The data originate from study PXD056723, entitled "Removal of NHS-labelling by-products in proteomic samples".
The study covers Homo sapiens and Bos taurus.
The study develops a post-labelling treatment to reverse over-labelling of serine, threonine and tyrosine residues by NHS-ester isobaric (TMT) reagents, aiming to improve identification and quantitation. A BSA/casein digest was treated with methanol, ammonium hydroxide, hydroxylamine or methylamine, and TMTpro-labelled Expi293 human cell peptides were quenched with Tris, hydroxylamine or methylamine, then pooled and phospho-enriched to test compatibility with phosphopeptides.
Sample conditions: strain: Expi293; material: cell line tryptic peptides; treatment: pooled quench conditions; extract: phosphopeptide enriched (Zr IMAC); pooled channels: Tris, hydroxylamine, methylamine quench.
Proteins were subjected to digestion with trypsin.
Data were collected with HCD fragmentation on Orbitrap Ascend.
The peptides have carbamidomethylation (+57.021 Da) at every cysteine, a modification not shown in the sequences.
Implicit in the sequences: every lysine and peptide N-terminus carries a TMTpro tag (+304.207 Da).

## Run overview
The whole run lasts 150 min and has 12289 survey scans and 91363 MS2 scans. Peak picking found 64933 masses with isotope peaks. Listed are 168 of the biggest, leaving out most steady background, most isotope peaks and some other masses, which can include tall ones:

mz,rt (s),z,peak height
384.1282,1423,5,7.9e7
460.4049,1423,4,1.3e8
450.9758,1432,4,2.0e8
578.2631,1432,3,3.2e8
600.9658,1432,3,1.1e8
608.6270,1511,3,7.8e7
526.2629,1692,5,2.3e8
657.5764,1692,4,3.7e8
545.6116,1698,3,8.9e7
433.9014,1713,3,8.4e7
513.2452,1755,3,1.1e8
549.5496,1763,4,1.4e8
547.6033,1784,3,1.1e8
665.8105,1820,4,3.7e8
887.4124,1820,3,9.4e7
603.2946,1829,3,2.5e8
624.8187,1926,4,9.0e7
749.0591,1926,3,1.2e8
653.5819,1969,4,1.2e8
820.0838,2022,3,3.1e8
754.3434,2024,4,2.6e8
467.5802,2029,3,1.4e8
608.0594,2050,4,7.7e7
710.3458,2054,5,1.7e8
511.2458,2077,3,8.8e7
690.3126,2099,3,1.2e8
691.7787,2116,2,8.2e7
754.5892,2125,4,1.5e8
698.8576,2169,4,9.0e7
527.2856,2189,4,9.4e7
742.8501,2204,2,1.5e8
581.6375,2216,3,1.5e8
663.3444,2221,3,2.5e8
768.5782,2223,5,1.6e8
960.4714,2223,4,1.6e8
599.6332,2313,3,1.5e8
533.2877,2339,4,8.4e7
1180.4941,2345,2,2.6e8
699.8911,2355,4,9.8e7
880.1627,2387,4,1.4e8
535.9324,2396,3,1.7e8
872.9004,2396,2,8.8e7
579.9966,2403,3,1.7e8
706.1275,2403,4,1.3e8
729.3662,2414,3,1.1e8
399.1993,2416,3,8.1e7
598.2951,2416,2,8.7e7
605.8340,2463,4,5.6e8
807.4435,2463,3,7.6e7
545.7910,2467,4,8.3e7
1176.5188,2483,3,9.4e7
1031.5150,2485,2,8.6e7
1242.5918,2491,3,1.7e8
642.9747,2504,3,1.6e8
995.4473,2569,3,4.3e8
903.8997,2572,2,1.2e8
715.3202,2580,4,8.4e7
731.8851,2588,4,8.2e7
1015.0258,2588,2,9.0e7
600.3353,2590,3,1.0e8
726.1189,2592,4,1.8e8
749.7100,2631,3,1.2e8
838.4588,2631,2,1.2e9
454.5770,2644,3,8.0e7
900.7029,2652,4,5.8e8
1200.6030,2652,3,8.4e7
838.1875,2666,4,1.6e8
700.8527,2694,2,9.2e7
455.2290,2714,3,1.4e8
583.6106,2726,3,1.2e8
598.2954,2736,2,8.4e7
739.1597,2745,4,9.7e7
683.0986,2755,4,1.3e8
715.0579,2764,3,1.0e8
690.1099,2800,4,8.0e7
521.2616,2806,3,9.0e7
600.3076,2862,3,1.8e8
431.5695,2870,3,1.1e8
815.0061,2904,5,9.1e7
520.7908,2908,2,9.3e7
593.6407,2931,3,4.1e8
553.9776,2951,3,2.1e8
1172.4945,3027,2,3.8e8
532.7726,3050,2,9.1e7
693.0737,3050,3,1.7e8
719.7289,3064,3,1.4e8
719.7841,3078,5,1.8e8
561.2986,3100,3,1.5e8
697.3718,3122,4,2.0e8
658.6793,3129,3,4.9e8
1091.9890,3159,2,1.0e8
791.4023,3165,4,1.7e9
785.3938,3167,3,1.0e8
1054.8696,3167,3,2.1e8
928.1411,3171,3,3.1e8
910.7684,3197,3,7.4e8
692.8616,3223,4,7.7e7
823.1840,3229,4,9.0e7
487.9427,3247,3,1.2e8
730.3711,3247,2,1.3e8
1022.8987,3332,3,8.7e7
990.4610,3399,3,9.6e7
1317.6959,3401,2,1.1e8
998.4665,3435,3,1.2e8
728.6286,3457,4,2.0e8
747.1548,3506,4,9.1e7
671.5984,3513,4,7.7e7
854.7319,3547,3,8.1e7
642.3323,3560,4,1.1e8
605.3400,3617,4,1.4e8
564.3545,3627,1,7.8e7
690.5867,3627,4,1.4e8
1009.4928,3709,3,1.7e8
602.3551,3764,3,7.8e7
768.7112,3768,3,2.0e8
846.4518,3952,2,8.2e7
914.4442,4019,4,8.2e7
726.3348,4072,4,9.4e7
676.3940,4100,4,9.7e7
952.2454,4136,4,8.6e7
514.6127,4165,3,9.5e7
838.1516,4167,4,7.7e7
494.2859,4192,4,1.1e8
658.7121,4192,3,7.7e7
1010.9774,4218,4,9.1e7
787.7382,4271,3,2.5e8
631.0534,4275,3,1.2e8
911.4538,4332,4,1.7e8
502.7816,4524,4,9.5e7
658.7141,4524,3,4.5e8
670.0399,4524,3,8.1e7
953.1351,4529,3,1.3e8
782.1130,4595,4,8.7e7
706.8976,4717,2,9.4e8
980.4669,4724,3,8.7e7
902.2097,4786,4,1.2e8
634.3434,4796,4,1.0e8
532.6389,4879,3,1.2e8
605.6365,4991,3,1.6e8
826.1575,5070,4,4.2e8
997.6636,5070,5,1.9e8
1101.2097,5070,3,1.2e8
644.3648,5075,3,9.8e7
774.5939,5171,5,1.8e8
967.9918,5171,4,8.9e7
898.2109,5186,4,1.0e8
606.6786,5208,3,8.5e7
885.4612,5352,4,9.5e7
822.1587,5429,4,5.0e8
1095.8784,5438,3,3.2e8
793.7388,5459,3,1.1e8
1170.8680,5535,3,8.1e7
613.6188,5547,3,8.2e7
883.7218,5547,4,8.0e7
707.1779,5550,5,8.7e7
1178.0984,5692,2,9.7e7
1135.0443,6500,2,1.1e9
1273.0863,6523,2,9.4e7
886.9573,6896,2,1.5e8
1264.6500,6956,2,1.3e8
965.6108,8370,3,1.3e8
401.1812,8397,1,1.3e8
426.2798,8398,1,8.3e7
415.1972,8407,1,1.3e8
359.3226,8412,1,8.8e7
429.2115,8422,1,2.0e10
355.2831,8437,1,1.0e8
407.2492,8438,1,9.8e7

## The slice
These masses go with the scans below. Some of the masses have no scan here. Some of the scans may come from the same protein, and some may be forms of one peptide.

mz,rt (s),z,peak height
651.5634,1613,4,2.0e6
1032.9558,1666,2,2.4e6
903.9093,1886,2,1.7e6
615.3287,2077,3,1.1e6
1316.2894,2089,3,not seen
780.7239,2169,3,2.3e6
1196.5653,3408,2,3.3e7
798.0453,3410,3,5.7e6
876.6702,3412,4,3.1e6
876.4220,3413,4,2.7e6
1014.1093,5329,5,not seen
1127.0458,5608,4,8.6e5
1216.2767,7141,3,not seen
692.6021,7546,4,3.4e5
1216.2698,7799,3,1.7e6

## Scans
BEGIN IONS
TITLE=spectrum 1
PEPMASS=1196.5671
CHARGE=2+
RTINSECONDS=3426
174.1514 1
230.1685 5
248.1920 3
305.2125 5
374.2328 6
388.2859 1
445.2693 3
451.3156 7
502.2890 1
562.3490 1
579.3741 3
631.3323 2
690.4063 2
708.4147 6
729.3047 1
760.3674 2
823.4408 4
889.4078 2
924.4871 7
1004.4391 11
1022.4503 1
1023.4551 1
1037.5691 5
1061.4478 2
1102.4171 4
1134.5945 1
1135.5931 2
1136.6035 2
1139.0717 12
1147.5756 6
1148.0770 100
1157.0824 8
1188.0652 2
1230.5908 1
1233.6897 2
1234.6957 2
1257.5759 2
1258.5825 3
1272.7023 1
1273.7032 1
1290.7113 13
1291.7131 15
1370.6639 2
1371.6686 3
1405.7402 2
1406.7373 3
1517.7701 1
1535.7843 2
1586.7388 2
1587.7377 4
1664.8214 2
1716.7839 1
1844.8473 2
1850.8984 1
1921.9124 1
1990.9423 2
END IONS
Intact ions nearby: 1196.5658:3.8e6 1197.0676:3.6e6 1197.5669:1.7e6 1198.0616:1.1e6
Assignments: 305.2125 [intact tag], 445.2693 [b2-H3PO4], 451.3156 [y1], 502.2890 [b3-H3PO4], 562.3490 [y2-NH3], 579.3741 [y2], 631.3323 [b4-H3PO4], 690.4063 [y3-H2O], 708.4147 [y3], 729.3047 [b4], 760.3674 [b5-H3PO4], 823.4408 [y4], 889.4078 [b6-H3PO4], 924.4871 [y5], 1004.4391 [b7-H3PO4], 1037.5691 [y6], 1102.4171 [b7], 1147.5756 [parent-H3PO4++], 1233.6897 [y8], 1234.6957 [y8 13C], 1257.5759 [b10-H3PO4], 1258.5825 [b10-H3PO4 13C], 1272.7023 [y9-H2O], 1273.7032 [y9-H2O 13C], 1290.7113 [y9], 1291.7131 [y9 13C], 1370.6639 [b11-H3PO4], 1371.6686 [b11-H3PO4 13C], 1405.7402 [y10], 1406.7373 [y10 13C], 1586.7388 [b13-H3PO4]
Best hit: S(+79.97)AGEEEDGPVLTDEQK, 0.99

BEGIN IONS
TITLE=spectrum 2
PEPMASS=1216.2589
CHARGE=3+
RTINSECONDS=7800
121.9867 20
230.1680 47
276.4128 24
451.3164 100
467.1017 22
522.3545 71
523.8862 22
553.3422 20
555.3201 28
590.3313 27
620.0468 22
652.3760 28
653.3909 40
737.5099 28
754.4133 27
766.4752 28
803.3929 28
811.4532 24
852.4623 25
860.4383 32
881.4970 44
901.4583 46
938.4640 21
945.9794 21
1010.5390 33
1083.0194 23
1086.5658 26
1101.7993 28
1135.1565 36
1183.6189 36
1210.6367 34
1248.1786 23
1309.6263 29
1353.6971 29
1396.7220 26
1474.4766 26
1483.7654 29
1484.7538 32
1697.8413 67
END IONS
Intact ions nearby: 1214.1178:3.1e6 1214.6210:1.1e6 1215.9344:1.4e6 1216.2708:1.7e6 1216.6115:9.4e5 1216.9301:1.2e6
Assignments: 451.3164 [y1], 522.3545 [y2], 555.3201 [b4++], 653.3909 [y3], 737.5099 [b1], 754.4133 [b8-H3PO4++], 766.4752 [y4], 803.3929 [b8++], 881.4970 [y5], 901.4583 [b10-H2O++], 1010.5390 [y6], 1309.6263 [b18-H2O++], 1396.7220 [y10], 1483.7654 [y11]
Best hit: KQEDS(+79.97)VTELTVEDSGESLEDLMAK via the M+1 peak, 0.60; or KQEDSVT(+79.97)ELTVEDSGESLEDLMAK via the M+1 peak, 0.25
Too few site-determining ions to place the modification firmly.

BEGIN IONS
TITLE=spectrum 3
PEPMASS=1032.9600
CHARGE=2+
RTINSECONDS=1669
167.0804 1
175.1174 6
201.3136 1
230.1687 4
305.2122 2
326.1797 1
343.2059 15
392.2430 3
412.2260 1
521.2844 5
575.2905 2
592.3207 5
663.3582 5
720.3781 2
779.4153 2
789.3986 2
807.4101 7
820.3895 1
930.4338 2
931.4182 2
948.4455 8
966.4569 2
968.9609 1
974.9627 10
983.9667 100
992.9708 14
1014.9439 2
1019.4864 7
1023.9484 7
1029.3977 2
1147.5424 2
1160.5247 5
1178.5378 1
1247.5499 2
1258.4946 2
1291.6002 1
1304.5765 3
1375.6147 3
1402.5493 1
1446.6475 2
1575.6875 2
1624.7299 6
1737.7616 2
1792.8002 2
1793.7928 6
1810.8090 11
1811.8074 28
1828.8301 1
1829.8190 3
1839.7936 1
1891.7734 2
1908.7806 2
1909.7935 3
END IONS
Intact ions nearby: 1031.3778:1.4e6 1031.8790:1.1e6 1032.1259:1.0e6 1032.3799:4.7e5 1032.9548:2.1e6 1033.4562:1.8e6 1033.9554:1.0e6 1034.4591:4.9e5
Assignments: 175.1174 [y1], 305.2122 [intact tag], 326.1797 [y3-NH3], 343.2059 [y3], 392.2430 [b1], 412.2260 [y4-H3PO4], 521.2844 [b2], 575.2905 [y5-H3PO4], 592.3207 [b3], 663.3582 [b4], 720.3781 [b5], 779.4153 [a6], 789.3986 [b6-H2O], 807.4101 [b6], 820.3895 [y8-H3PO4], 948.4455 [y9-H3PO4], 983.9667 [parent-H3PO4++], 1019.4864 [b8], 1023.9484 [parent-H2O++], 1029.3977 [y9-NH3], 1147.5424 [b9], 1160.5247 [y11-H3PO4], 1247.5499 [y12-H3PO4], 1258.4946 [y11], 1291.6002 [b11], 1304.5765 [y13-H3PO4], 1375.6147 [b12-NH3], 1402.5493 [y13], 1446.6475 [y15-H3PO4], 1575.6875 [y16-H3PO4], 1624.7299 [b14-H3PO4], 1792.8002 [b16-H3PO4]
Best hit: SEAAGSPDQGSTYS(+79.97)PAR, 0.99

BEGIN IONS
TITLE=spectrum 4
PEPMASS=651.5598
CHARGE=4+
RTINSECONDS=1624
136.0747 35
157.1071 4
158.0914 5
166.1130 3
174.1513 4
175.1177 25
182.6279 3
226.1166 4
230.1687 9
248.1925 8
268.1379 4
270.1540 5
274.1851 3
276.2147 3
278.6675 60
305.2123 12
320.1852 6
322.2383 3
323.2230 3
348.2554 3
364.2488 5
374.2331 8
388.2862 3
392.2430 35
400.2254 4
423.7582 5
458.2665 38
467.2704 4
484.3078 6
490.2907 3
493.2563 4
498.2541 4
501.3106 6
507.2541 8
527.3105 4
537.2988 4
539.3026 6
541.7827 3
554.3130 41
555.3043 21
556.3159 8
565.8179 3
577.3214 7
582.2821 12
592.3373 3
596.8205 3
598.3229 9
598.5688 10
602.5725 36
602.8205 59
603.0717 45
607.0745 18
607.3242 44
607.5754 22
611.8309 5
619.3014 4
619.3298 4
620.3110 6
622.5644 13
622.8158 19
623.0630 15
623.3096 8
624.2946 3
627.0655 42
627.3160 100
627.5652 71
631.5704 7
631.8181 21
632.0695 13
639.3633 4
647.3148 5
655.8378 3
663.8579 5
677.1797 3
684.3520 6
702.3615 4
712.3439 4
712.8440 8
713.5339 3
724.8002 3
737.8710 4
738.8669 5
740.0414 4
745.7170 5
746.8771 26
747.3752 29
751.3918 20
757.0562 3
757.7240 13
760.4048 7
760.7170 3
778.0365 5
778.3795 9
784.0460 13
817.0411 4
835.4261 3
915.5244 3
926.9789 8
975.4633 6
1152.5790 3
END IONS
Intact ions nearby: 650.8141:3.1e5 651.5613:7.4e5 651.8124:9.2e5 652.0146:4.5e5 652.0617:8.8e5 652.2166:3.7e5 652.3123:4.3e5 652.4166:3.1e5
Assignments: none made
Best hit: no reliable match

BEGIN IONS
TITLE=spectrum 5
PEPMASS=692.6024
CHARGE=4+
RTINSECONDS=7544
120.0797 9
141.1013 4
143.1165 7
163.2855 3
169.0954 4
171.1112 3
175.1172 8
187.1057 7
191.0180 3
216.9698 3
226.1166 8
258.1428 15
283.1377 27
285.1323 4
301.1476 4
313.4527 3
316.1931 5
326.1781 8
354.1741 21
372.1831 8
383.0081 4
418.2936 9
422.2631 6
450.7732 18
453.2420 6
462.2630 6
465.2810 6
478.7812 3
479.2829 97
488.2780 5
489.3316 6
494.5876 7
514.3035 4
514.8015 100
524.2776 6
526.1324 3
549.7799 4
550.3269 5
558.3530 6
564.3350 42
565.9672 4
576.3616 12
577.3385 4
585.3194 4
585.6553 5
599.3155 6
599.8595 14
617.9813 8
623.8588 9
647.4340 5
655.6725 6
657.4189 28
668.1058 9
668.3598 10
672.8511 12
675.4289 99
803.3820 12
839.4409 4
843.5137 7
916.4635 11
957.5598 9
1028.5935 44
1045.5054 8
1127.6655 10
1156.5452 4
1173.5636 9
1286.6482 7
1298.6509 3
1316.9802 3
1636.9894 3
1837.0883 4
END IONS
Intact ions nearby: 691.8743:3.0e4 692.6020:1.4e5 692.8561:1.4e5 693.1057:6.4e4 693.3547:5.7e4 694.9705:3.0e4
Assignments: 120.0797 [imm(F)], 175.1172 [y1], 316.1931 [b3-H3PO4++], 488.2780 [y4], 494.5876 [b10+++], 549.7799 [b7++], 550.3269 [b8-H3PO4++], 599.3155 [b8++], 617.9813 [b13+++], 623.8588 [b9-H3PO4++], 655.6725 [b14+++], 668.1058 [parent-H3PO4++++], 668.3598 [parent-H3PO4++++ 13C], 672.8511 [b9++], 803.3820 [y7], 916.4635 [y8], 1045.5054 [y9], 1156.5452 [y10-NH3], 1173.5636 [y10], 1286.6482 [y11]
Best hit: RTS(+79.97)AQVAVFHLQEIAEDELAR, 0.75; or RT(+79.97)SAQVAVFHLQEIAEDELAR, 0.20
Too few site-determining ions to place the modification firmly.

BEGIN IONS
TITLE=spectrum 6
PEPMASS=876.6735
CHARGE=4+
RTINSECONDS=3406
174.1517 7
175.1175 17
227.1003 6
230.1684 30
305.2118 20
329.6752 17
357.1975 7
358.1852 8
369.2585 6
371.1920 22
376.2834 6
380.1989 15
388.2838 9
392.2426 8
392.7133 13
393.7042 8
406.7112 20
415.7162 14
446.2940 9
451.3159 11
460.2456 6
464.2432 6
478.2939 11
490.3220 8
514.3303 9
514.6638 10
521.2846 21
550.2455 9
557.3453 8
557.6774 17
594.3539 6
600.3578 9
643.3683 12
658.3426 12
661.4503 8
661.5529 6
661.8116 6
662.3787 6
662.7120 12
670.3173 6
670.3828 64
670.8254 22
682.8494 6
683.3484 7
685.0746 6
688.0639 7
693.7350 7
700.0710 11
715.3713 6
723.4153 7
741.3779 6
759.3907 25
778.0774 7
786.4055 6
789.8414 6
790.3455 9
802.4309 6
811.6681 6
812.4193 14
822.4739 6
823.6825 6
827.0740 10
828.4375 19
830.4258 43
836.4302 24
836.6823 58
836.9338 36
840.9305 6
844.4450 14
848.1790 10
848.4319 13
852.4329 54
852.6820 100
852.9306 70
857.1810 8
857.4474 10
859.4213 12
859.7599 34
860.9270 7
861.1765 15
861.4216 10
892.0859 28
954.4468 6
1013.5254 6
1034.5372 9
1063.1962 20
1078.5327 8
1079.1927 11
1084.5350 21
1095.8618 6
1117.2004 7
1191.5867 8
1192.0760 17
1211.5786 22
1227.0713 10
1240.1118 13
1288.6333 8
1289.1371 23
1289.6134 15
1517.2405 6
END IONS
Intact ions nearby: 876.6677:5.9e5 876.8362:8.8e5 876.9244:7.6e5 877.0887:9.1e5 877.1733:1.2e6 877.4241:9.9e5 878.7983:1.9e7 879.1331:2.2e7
Assignments: 175.1175 [y1], 305.2118 [intact tag], 329.6752 [b3++], 371.1920 [b4-H2O++], 380.1989 [b4++], 392.2426 [b1], 406.7112 [b5-H2O++], 415.7162 [b5++], 460.2456 [y4], 464.2432 [b6++], 521.2846 [b2], 550.2455 [int(PPPEE)], 658.3426 [b3], 670.3828 [y6], 741.3779 [b4-H2O], 759.3907 [b4], 802.4309 [a5], 812.4193 [b5-H2O], 830.4258 [b5], 954.4468 [y14-H2O++], 1013.5254 [y16-H3PO4++], 1211.5786 [y11]
Best hit: SEHTAPPPEEPTDKS(+79.97)PEAEDPLGVER via the M+1 peak, 0.80; or SEHTAPPPEEPT(+79.97)DKSPEAEDPLGVER via the M+1 peak, 0.10
Too few site-determining ions to place the modification firmly.

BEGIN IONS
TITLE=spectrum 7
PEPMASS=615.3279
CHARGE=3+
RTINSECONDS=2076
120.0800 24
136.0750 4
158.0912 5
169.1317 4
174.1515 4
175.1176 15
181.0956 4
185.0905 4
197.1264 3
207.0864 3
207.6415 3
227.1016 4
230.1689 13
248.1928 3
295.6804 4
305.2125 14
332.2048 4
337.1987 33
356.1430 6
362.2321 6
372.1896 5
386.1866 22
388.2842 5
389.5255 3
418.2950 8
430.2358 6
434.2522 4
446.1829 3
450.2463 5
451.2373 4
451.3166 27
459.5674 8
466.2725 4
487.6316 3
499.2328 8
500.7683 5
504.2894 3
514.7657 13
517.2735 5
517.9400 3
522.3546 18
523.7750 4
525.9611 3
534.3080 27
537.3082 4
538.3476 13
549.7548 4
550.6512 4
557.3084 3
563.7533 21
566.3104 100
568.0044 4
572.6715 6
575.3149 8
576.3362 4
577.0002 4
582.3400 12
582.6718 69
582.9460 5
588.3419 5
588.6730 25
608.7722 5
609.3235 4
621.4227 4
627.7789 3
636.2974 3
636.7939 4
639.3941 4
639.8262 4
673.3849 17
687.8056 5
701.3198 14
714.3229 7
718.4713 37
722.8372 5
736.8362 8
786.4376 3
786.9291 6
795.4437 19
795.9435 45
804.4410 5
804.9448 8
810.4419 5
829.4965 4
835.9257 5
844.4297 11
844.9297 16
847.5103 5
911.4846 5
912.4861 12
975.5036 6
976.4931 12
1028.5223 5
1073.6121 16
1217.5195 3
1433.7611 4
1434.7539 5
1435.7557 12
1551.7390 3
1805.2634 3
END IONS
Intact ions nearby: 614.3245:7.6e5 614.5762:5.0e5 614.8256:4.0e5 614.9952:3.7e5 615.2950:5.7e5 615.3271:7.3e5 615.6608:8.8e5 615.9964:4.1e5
Assignments: 295.6804 [b2++], 305.2125 [intact tag], 337.1987 [b3-H3PO4++], 356.1430 [int(PEE)], 386.1866 [b3++], 434.2522 [b1], 450.2463 [b5-H3PO4++], 451.3166 [y1], 499.2328 [b5++], 514.7657 [b6-H3PO4++], 522.3546 [y2], 537.3082 [y7++], 563.7533 [b6++], 582.6718 [parent-H3PO4+++], 609.3235 [parent-H2O+++], 621.4227 [y3], 673.3849 [b3-H3PO4], 718.4713 [y4], 829.4965 [y5-H2O], 847.5103 [y5], 1028.5223 [b6-H3PO4], 1073.6121 [y7]
Best hit: ERT(+79.97)PEEPVAK, 0.99

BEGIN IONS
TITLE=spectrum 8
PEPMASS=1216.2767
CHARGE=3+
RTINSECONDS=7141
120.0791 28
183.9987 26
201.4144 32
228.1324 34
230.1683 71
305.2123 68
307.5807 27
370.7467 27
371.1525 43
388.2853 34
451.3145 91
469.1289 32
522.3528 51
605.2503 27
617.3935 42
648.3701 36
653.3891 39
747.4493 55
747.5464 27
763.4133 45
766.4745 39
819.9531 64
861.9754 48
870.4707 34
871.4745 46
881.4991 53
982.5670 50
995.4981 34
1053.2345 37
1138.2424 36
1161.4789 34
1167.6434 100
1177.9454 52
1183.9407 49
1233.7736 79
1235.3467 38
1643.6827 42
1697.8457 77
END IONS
Assignments: 305.2123 [intact tag], 451.3145 [y1], 522.3528 [y2], 648.3701 [b6++], 653.3891 [y3], 763.4133 [b8++], 766.4745 [y4], 819.9531 [b9++], 870.4707 [b10++], 881.4991 [y5]
Best hit: KQEDSVTELTVEDS(+79.97)GESLEDLMAK via the M+1 peak, 0.45; or KQEDSVTELTVEDSGES(+79.97)LEDLMAK via the M+1 peak, 0.45
Too few site-determining ions to place the modification firmly.

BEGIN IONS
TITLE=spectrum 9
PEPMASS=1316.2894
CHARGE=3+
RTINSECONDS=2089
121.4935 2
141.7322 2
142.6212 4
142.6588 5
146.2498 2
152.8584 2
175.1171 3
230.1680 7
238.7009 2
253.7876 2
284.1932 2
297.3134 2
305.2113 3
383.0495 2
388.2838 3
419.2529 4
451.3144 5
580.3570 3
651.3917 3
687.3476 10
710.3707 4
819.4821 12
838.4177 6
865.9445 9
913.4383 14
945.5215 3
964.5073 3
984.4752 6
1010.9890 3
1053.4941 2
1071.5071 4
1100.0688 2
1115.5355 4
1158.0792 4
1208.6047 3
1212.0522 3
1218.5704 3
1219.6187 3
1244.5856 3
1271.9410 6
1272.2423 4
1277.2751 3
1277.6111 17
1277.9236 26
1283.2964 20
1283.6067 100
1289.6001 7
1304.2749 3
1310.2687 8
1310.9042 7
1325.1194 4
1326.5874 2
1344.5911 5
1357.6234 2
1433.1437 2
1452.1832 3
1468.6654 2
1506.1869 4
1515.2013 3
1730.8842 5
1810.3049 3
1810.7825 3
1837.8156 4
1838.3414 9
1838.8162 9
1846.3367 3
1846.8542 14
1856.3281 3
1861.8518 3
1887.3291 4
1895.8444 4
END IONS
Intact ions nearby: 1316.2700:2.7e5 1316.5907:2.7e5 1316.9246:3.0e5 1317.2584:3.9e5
Assignments: 305.2113 [intact tag], 451.3144 [y1], 580.3570 [y2], 651.3917 [y3], 819.4821 [y5], 865.9445 [b11++], 945.5215 [y7-H3PO4], 1010.9890 [y18-H3PO4++], 1100.0688 [b16++], 1283.2964 [parent-H3PO4+++], 1310.2687 [parent-NH3+++], 1452.1832 [b23++], 1515.2013 [b25-H3PO4++], 1730.8842 [b11]
Best hit: ESSTESSQSAKPVSGQDTSGNTEGS(+79.97)PAAEK via the M+1 peak, 0.75; or ESSTESSQSAKPVSGQDTSGN(+0.98)TEGS(+79.97)PAAEK, 0.10; or something unlisted, 0.15
Deamidation and a 13C precursor both add about 1 Da.

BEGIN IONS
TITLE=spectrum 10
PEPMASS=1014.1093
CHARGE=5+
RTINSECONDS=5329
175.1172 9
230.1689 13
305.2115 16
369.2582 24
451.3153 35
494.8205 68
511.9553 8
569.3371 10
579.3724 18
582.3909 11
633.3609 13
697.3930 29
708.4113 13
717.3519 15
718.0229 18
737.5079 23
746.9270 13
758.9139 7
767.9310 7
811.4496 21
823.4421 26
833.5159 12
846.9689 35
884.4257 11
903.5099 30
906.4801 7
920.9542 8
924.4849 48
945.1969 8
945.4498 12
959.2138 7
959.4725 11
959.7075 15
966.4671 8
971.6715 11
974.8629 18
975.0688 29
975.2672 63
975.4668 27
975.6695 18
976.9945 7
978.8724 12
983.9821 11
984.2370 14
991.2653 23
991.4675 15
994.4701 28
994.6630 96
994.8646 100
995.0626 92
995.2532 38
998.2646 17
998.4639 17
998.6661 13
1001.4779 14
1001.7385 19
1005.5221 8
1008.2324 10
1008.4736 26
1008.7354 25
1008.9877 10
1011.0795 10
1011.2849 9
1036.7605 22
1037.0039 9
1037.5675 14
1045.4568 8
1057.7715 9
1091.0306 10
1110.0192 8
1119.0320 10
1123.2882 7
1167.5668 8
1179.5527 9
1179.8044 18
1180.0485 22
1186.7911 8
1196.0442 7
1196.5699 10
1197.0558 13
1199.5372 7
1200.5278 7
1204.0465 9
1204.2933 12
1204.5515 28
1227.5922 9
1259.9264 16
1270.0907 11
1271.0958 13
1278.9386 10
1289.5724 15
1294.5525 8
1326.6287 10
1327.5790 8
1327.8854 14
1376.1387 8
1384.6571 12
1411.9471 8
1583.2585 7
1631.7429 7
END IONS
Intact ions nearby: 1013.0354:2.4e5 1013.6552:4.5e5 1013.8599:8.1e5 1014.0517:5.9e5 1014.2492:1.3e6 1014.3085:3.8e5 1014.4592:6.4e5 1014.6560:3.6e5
Assignments: 305.2115 [intact tag], 451.3153 [y1], 569.3371 [b5++], 579.3724 [y2], 633.3609 [b6++], 697.3930 [b7++], 708.4113 [y3], 746.9270 [b8++], 811.4496 [b9++], 823.4421 [y4], 846.9689 [b10++], 903.5099 [b11++], 906.4801 [y5-H2O], 924.4849 [y5], 1037.5675 [y6]
Best hit: EKAEAQQVEALPGPS(+79.97)LDQWHRSAGEEEDGPVLTDEQK, 0.50; or EKAEAQQVEALPGPSLDQWHRS(+79.97)AGEEEDGPVLTDEQK, 0.40
Too few site-determining ions to place the modification firmly.

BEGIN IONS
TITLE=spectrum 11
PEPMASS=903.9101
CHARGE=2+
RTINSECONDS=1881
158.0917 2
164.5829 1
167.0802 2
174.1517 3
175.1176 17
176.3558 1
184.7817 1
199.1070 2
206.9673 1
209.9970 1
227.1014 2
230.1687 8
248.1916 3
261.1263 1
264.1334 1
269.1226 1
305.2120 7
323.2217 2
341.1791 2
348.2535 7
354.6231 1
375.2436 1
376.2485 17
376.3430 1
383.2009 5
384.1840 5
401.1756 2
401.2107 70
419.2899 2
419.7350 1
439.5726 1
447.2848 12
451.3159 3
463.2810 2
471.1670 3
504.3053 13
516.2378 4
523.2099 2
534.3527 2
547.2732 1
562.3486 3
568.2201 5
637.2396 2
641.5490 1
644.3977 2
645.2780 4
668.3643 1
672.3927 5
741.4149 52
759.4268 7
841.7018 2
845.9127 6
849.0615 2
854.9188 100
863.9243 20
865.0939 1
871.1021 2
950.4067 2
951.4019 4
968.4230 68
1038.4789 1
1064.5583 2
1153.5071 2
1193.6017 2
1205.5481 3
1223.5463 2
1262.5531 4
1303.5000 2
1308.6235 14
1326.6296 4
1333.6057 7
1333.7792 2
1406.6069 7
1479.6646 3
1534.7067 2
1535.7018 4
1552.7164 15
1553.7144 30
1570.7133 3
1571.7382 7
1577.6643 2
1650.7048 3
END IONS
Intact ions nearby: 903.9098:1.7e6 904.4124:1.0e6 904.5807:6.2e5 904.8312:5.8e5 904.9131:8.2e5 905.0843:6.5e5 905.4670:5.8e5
Assignments: 158.0917 [y1-NH3], 175.1176 [y1], 199.1070 [int(PE-CO)], 227.1014 [int(PE)], 305.2120 [intact tag], 348.2535 [a1], 376.2485 [b1], 383.2009 [y3-H2O], 384.1840 [y3-NH3], 401.2107 [y3], 419.2899 [a2], 447.2848 [b2], 471.1670 [int(PEED)], 504.3053 [b3], 516.2378 [y4], 568.2201 [int(PPEED)], 644.3977 [a5], 645.2780 [y5], 672.3927 [b5], 741.4149 [b6-H3PO4], 854.9188 [parent-H3PO4++], 950.4067 [y8-H2O], 951.4019 [y8-NH3], 968.4230 [y8], 1064.5583 [b9-H3PO4], 1193.6017 [b10-H3PO4], 1262.5531 [y12-H3PO4], 1303.5000 [y11], 1308.6235 [b11-H3PO4], 1406.6069 [b11]
Best hit: AAGPAS(+79.97)PPEEDPER, 0.99

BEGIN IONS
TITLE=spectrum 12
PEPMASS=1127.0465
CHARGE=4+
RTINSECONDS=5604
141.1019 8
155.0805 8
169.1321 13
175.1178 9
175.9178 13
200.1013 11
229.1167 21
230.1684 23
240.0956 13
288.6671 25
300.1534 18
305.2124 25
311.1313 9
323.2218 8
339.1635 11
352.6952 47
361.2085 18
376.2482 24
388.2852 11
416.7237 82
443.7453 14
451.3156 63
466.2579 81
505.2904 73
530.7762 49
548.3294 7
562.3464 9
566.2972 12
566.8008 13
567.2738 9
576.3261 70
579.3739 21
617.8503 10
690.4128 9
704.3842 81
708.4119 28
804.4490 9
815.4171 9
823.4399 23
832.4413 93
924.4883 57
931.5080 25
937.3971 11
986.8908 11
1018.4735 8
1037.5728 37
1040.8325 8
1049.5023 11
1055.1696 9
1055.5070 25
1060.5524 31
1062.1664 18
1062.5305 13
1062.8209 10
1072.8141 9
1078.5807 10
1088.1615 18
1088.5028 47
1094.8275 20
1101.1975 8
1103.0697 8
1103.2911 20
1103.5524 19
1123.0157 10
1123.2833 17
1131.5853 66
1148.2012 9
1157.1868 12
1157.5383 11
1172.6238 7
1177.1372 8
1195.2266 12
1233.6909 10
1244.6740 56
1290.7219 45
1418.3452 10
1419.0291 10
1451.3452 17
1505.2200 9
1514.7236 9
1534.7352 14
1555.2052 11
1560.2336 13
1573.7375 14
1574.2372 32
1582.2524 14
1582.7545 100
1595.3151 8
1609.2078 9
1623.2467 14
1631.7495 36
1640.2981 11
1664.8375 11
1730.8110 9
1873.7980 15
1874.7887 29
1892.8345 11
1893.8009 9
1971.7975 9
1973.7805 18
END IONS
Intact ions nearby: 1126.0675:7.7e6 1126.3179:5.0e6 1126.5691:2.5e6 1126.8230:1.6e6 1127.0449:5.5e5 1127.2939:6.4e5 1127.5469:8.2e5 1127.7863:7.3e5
Relative to scan 1, the neutral mass is about 2113.04 Da heavier. Shared peaks include that scan's y1, y2, y3, y4, y5, y6, y8 and y9.
Assignments: 155.0805 [int(PG)], 200.1013 [int(AQ)], 229.1167 [int(VE)], 300.1534 [int(VEA)], 305.2124 [intact tag], 376.2482 [b1], 451.3156 [y1], 505.2904 [b2], 548.3294 [a3], 562.3464 [y2-NH3], 567.2738 [int(WHRS)], 576.3261 [b3], 579.3739 [y2], 704.3842 [b4], 708.4119 [y3], 804.4490 [a5], 815.4171 [b5-NH3], 823.4399 [y4], 832.4413 [b5], 924.4883 [y5], 931.5080 [b6], 1037.5728 [y6], 1060.5524 [b7], 1131.5853 [b8], 1233.6909 [y8], 1244.6740 [b9], 1290.7219 [y9], 1505.2200 [y24-H3PO4++], 1582.2524 [y26-H3PO4++]
Best hit: AEAQQVEALPGPS(+79.97)LDQWHRSAGEEEDGPVLTDEQK, 0.50; or AEAQQVEALPGPSLDQWHRS(+79.97)AGEEEDGPVLTDEQK, 0.45
Too few site-determining ions to place the modification firmly.

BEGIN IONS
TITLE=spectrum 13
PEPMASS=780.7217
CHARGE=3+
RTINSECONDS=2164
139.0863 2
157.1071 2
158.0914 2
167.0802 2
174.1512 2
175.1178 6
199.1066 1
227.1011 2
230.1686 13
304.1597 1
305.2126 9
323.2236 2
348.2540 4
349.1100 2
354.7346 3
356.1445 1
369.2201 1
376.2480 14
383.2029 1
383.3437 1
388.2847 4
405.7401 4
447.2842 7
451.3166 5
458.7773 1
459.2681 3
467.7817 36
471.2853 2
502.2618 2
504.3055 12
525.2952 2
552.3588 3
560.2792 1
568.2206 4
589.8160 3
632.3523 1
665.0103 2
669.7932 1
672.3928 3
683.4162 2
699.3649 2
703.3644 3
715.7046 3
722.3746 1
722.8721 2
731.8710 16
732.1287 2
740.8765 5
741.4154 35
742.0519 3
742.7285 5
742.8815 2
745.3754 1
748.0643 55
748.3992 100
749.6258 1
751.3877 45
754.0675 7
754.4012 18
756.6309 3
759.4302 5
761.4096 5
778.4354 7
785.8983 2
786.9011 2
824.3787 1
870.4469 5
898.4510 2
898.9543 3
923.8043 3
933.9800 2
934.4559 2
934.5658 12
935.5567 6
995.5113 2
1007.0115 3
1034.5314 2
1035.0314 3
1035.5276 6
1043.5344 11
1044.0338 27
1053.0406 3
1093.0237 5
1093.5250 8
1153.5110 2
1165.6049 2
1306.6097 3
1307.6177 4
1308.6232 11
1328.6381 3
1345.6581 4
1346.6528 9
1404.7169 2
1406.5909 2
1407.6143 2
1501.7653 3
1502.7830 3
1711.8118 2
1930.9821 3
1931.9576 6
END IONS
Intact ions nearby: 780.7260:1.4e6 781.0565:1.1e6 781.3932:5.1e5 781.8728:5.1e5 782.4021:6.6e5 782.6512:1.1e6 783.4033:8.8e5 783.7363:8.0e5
Relative to scan 11, the neutral mass is about 533.34 Da heavier. The peaks in common include scan 11's b1, b2, b3, b5 and b11. Shifted by that mass: scan 11's y8 to 1501.7653 (y10 here).
Assignments: 199.1066 [int(PE-CO)], 227.1011 [int(PE)], 305.2126 [intact tag], 348.2540 [a1], 354.7346 [y3++], 356.1445 [int(PEE)], 376.2480 [b1], 383.2029 [int(PER)], 447.2842 [b2], 451.3166 [y1], 458.7773 [y5-H2O++], 459.2681 [y5-NH3++], 467.7817 [y5++], 504.3055 [b3], 525.2952 [y6++], 552.3588 [y2], 568.2206 [int(PPEED)], 589.8160 [y7++], 672.3928 [b5], 741.4154 [b6-H3PO4], 742.8815 [y10-NH3++], 748.0643 [parent-H3PO4+++], 748.3992 [parent-H3PO4+++ 13C], 751.3877 [y10++], 785.8983 [y11-H3PO4++], 898.4510 [y14-H3PO4++], 898.9543 [y14-H3PO4++ 13C], 933.9800 [y15-H3PO4++], 1308.6232 [b11-H3PO4], 1404.7169 [y9], 1406.5909 [b11], 1501.7653 [y10]
Best hit: AAGPAS(+79.97)PPEEDPERTK, 0.99

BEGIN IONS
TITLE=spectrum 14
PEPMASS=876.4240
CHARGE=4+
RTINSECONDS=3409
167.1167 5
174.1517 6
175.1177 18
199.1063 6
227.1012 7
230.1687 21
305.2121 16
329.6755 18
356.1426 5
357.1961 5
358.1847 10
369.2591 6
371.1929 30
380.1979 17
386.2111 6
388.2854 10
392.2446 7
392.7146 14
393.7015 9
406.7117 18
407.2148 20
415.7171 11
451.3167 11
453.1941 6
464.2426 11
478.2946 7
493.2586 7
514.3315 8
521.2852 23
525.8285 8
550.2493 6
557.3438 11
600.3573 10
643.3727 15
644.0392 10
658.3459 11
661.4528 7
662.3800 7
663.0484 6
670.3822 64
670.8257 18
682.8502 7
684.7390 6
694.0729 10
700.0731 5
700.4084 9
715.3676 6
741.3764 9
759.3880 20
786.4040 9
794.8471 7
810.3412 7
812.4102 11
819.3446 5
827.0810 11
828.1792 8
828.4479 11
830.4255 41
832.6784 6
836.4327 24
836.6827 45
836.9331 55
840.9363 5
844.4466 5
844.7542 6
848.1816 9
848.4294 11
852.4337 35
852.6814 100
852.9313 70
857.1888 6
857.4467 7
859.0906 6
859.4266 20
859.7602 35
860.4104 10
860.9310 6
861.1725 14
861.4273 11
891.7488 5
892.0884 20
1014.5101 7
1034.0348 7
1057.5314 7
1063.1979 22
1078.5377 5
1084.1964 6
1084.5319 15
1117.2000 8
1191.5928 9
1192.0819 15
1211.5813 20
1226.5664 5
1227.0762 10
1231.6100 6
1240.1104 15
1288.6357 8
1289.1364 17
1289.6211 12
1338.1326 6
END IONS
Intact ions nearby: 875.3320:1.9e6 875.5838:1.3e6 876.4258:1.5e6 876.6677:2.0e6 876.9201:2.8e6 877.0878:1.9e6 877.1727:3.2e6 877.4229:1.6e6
Assignments: 175.1177 [y1], 305.2121 [intact tag], 329.6755 [b3++], 356.1426 [int(PEE)], 371.1929 [b4-H2O++], 380.1979 [b4++], 392.2446 [b1], 406.7117 [b5-H2O++], 415.7171 [b5++], 453.1941 [int(PPEE)], 464.2426 [b6++], 521.2852 [b2], 550.2493 [int(PPPEE)], 658.3459 [b3], 670.3822 [y6], 741.3764 [b4-H2O], 759.3880 [b4], 812.4102 [b5-H2O], 830.4255 [b5], 891.7488 [y21+++], 1211.5813 [y11]
Best hit: SEHTAPPPEEPTDKS(+79.97)PEAEDPLGVER, 0.80; or SEHTAPPPEEPT(+79.97)DKSPEAEDPLGVER, 0.10
Too few site-determining ions to place the modification firmly.

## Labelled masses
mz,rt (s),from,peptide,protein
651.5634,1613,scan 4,unlabelled,-
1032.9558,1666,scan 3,SEAAGSPDQGSTYS(+79.97)PAR,CLCC1
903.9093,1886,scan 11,AAGPAS(+79.97)PPEEDPER,ZNF512B
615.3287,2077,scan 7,ERT(+79.97)PEEPVAK,ZNF512B
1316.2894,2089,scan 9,ESSTESSQSAKPVSGQDTSGNTEGS(+79.97)PAAEK via the M+1 peak (uncertain),CLCC1
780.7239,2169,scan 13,AAGPAS(+79.97)PPEEDPERTK,ZNF512B
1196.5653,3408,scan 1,S(+79.97)AGEEEDGPVLTDEQK,ARL6IP4
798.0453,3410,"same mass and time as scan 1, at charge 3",S(+79.97)AGEEEDGPVLTDEQK,ARL6IP4
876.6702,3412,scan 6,SEHTAPPPEEPTDKS(+79.97)PEAEDPLGVER via the M+1 peak (site uncertain),ZNF512B
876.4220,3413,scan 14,SEHTAPPPEEPTDKS(+79.97)PEAEDPLGVER (site uncertain),ZNF512B
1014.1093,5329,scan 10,EKAEAQQVEALPGPS(+79.97)LDQWHRSAGEEEDGPVLTDEQK (site uncertain),ARL6IP4
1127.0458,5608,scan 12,AEAQQVEALPGPS(+79.97)LDQWHRSAGEEEDGPVLTDEQK (site uncertain),ARL6IP4
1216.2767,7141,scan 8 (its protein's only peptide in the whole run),KQEDSVTELTVEDS(+79.97)GESLEDLMAK via the M+1 peak (site uncertain),UBA5 (rests on one peptide)
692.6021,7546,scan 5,RTS(+79.97)AQVAVFHLQEIAEDELAR (site uncertain),ZNF512B
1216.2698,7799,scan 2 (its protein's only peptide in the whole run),KQEDS(+79.97)VTELTVEDSGESLEDLMAK via the M+1 peak (site uncertain),UBA5 (rests on one peptide)

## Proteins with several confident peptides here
- Scans 1, 10 and 12: 3 peptides of ADP-ribosylation factor-like protein 6-interacting protein 4 (ARL6IP4, Q66PJ3). These scans cover residues 127-163 of its 237 residues.
- Scans 3 and 9: 2 peptides of Chloride channel CLIC-like protein 1 (CLCC1, Q96S66). These scans cover residues 485-514 and 519-535 of its 551 residues.
- Scans 5, 6, 7, 11, 13 and 14: 5 peptides of Zinc finger protein 512B (ZNF512B, Q96KM6). These scans cover residues 404-419, 651-676, 684-704 and 850-859 of its 892 residues.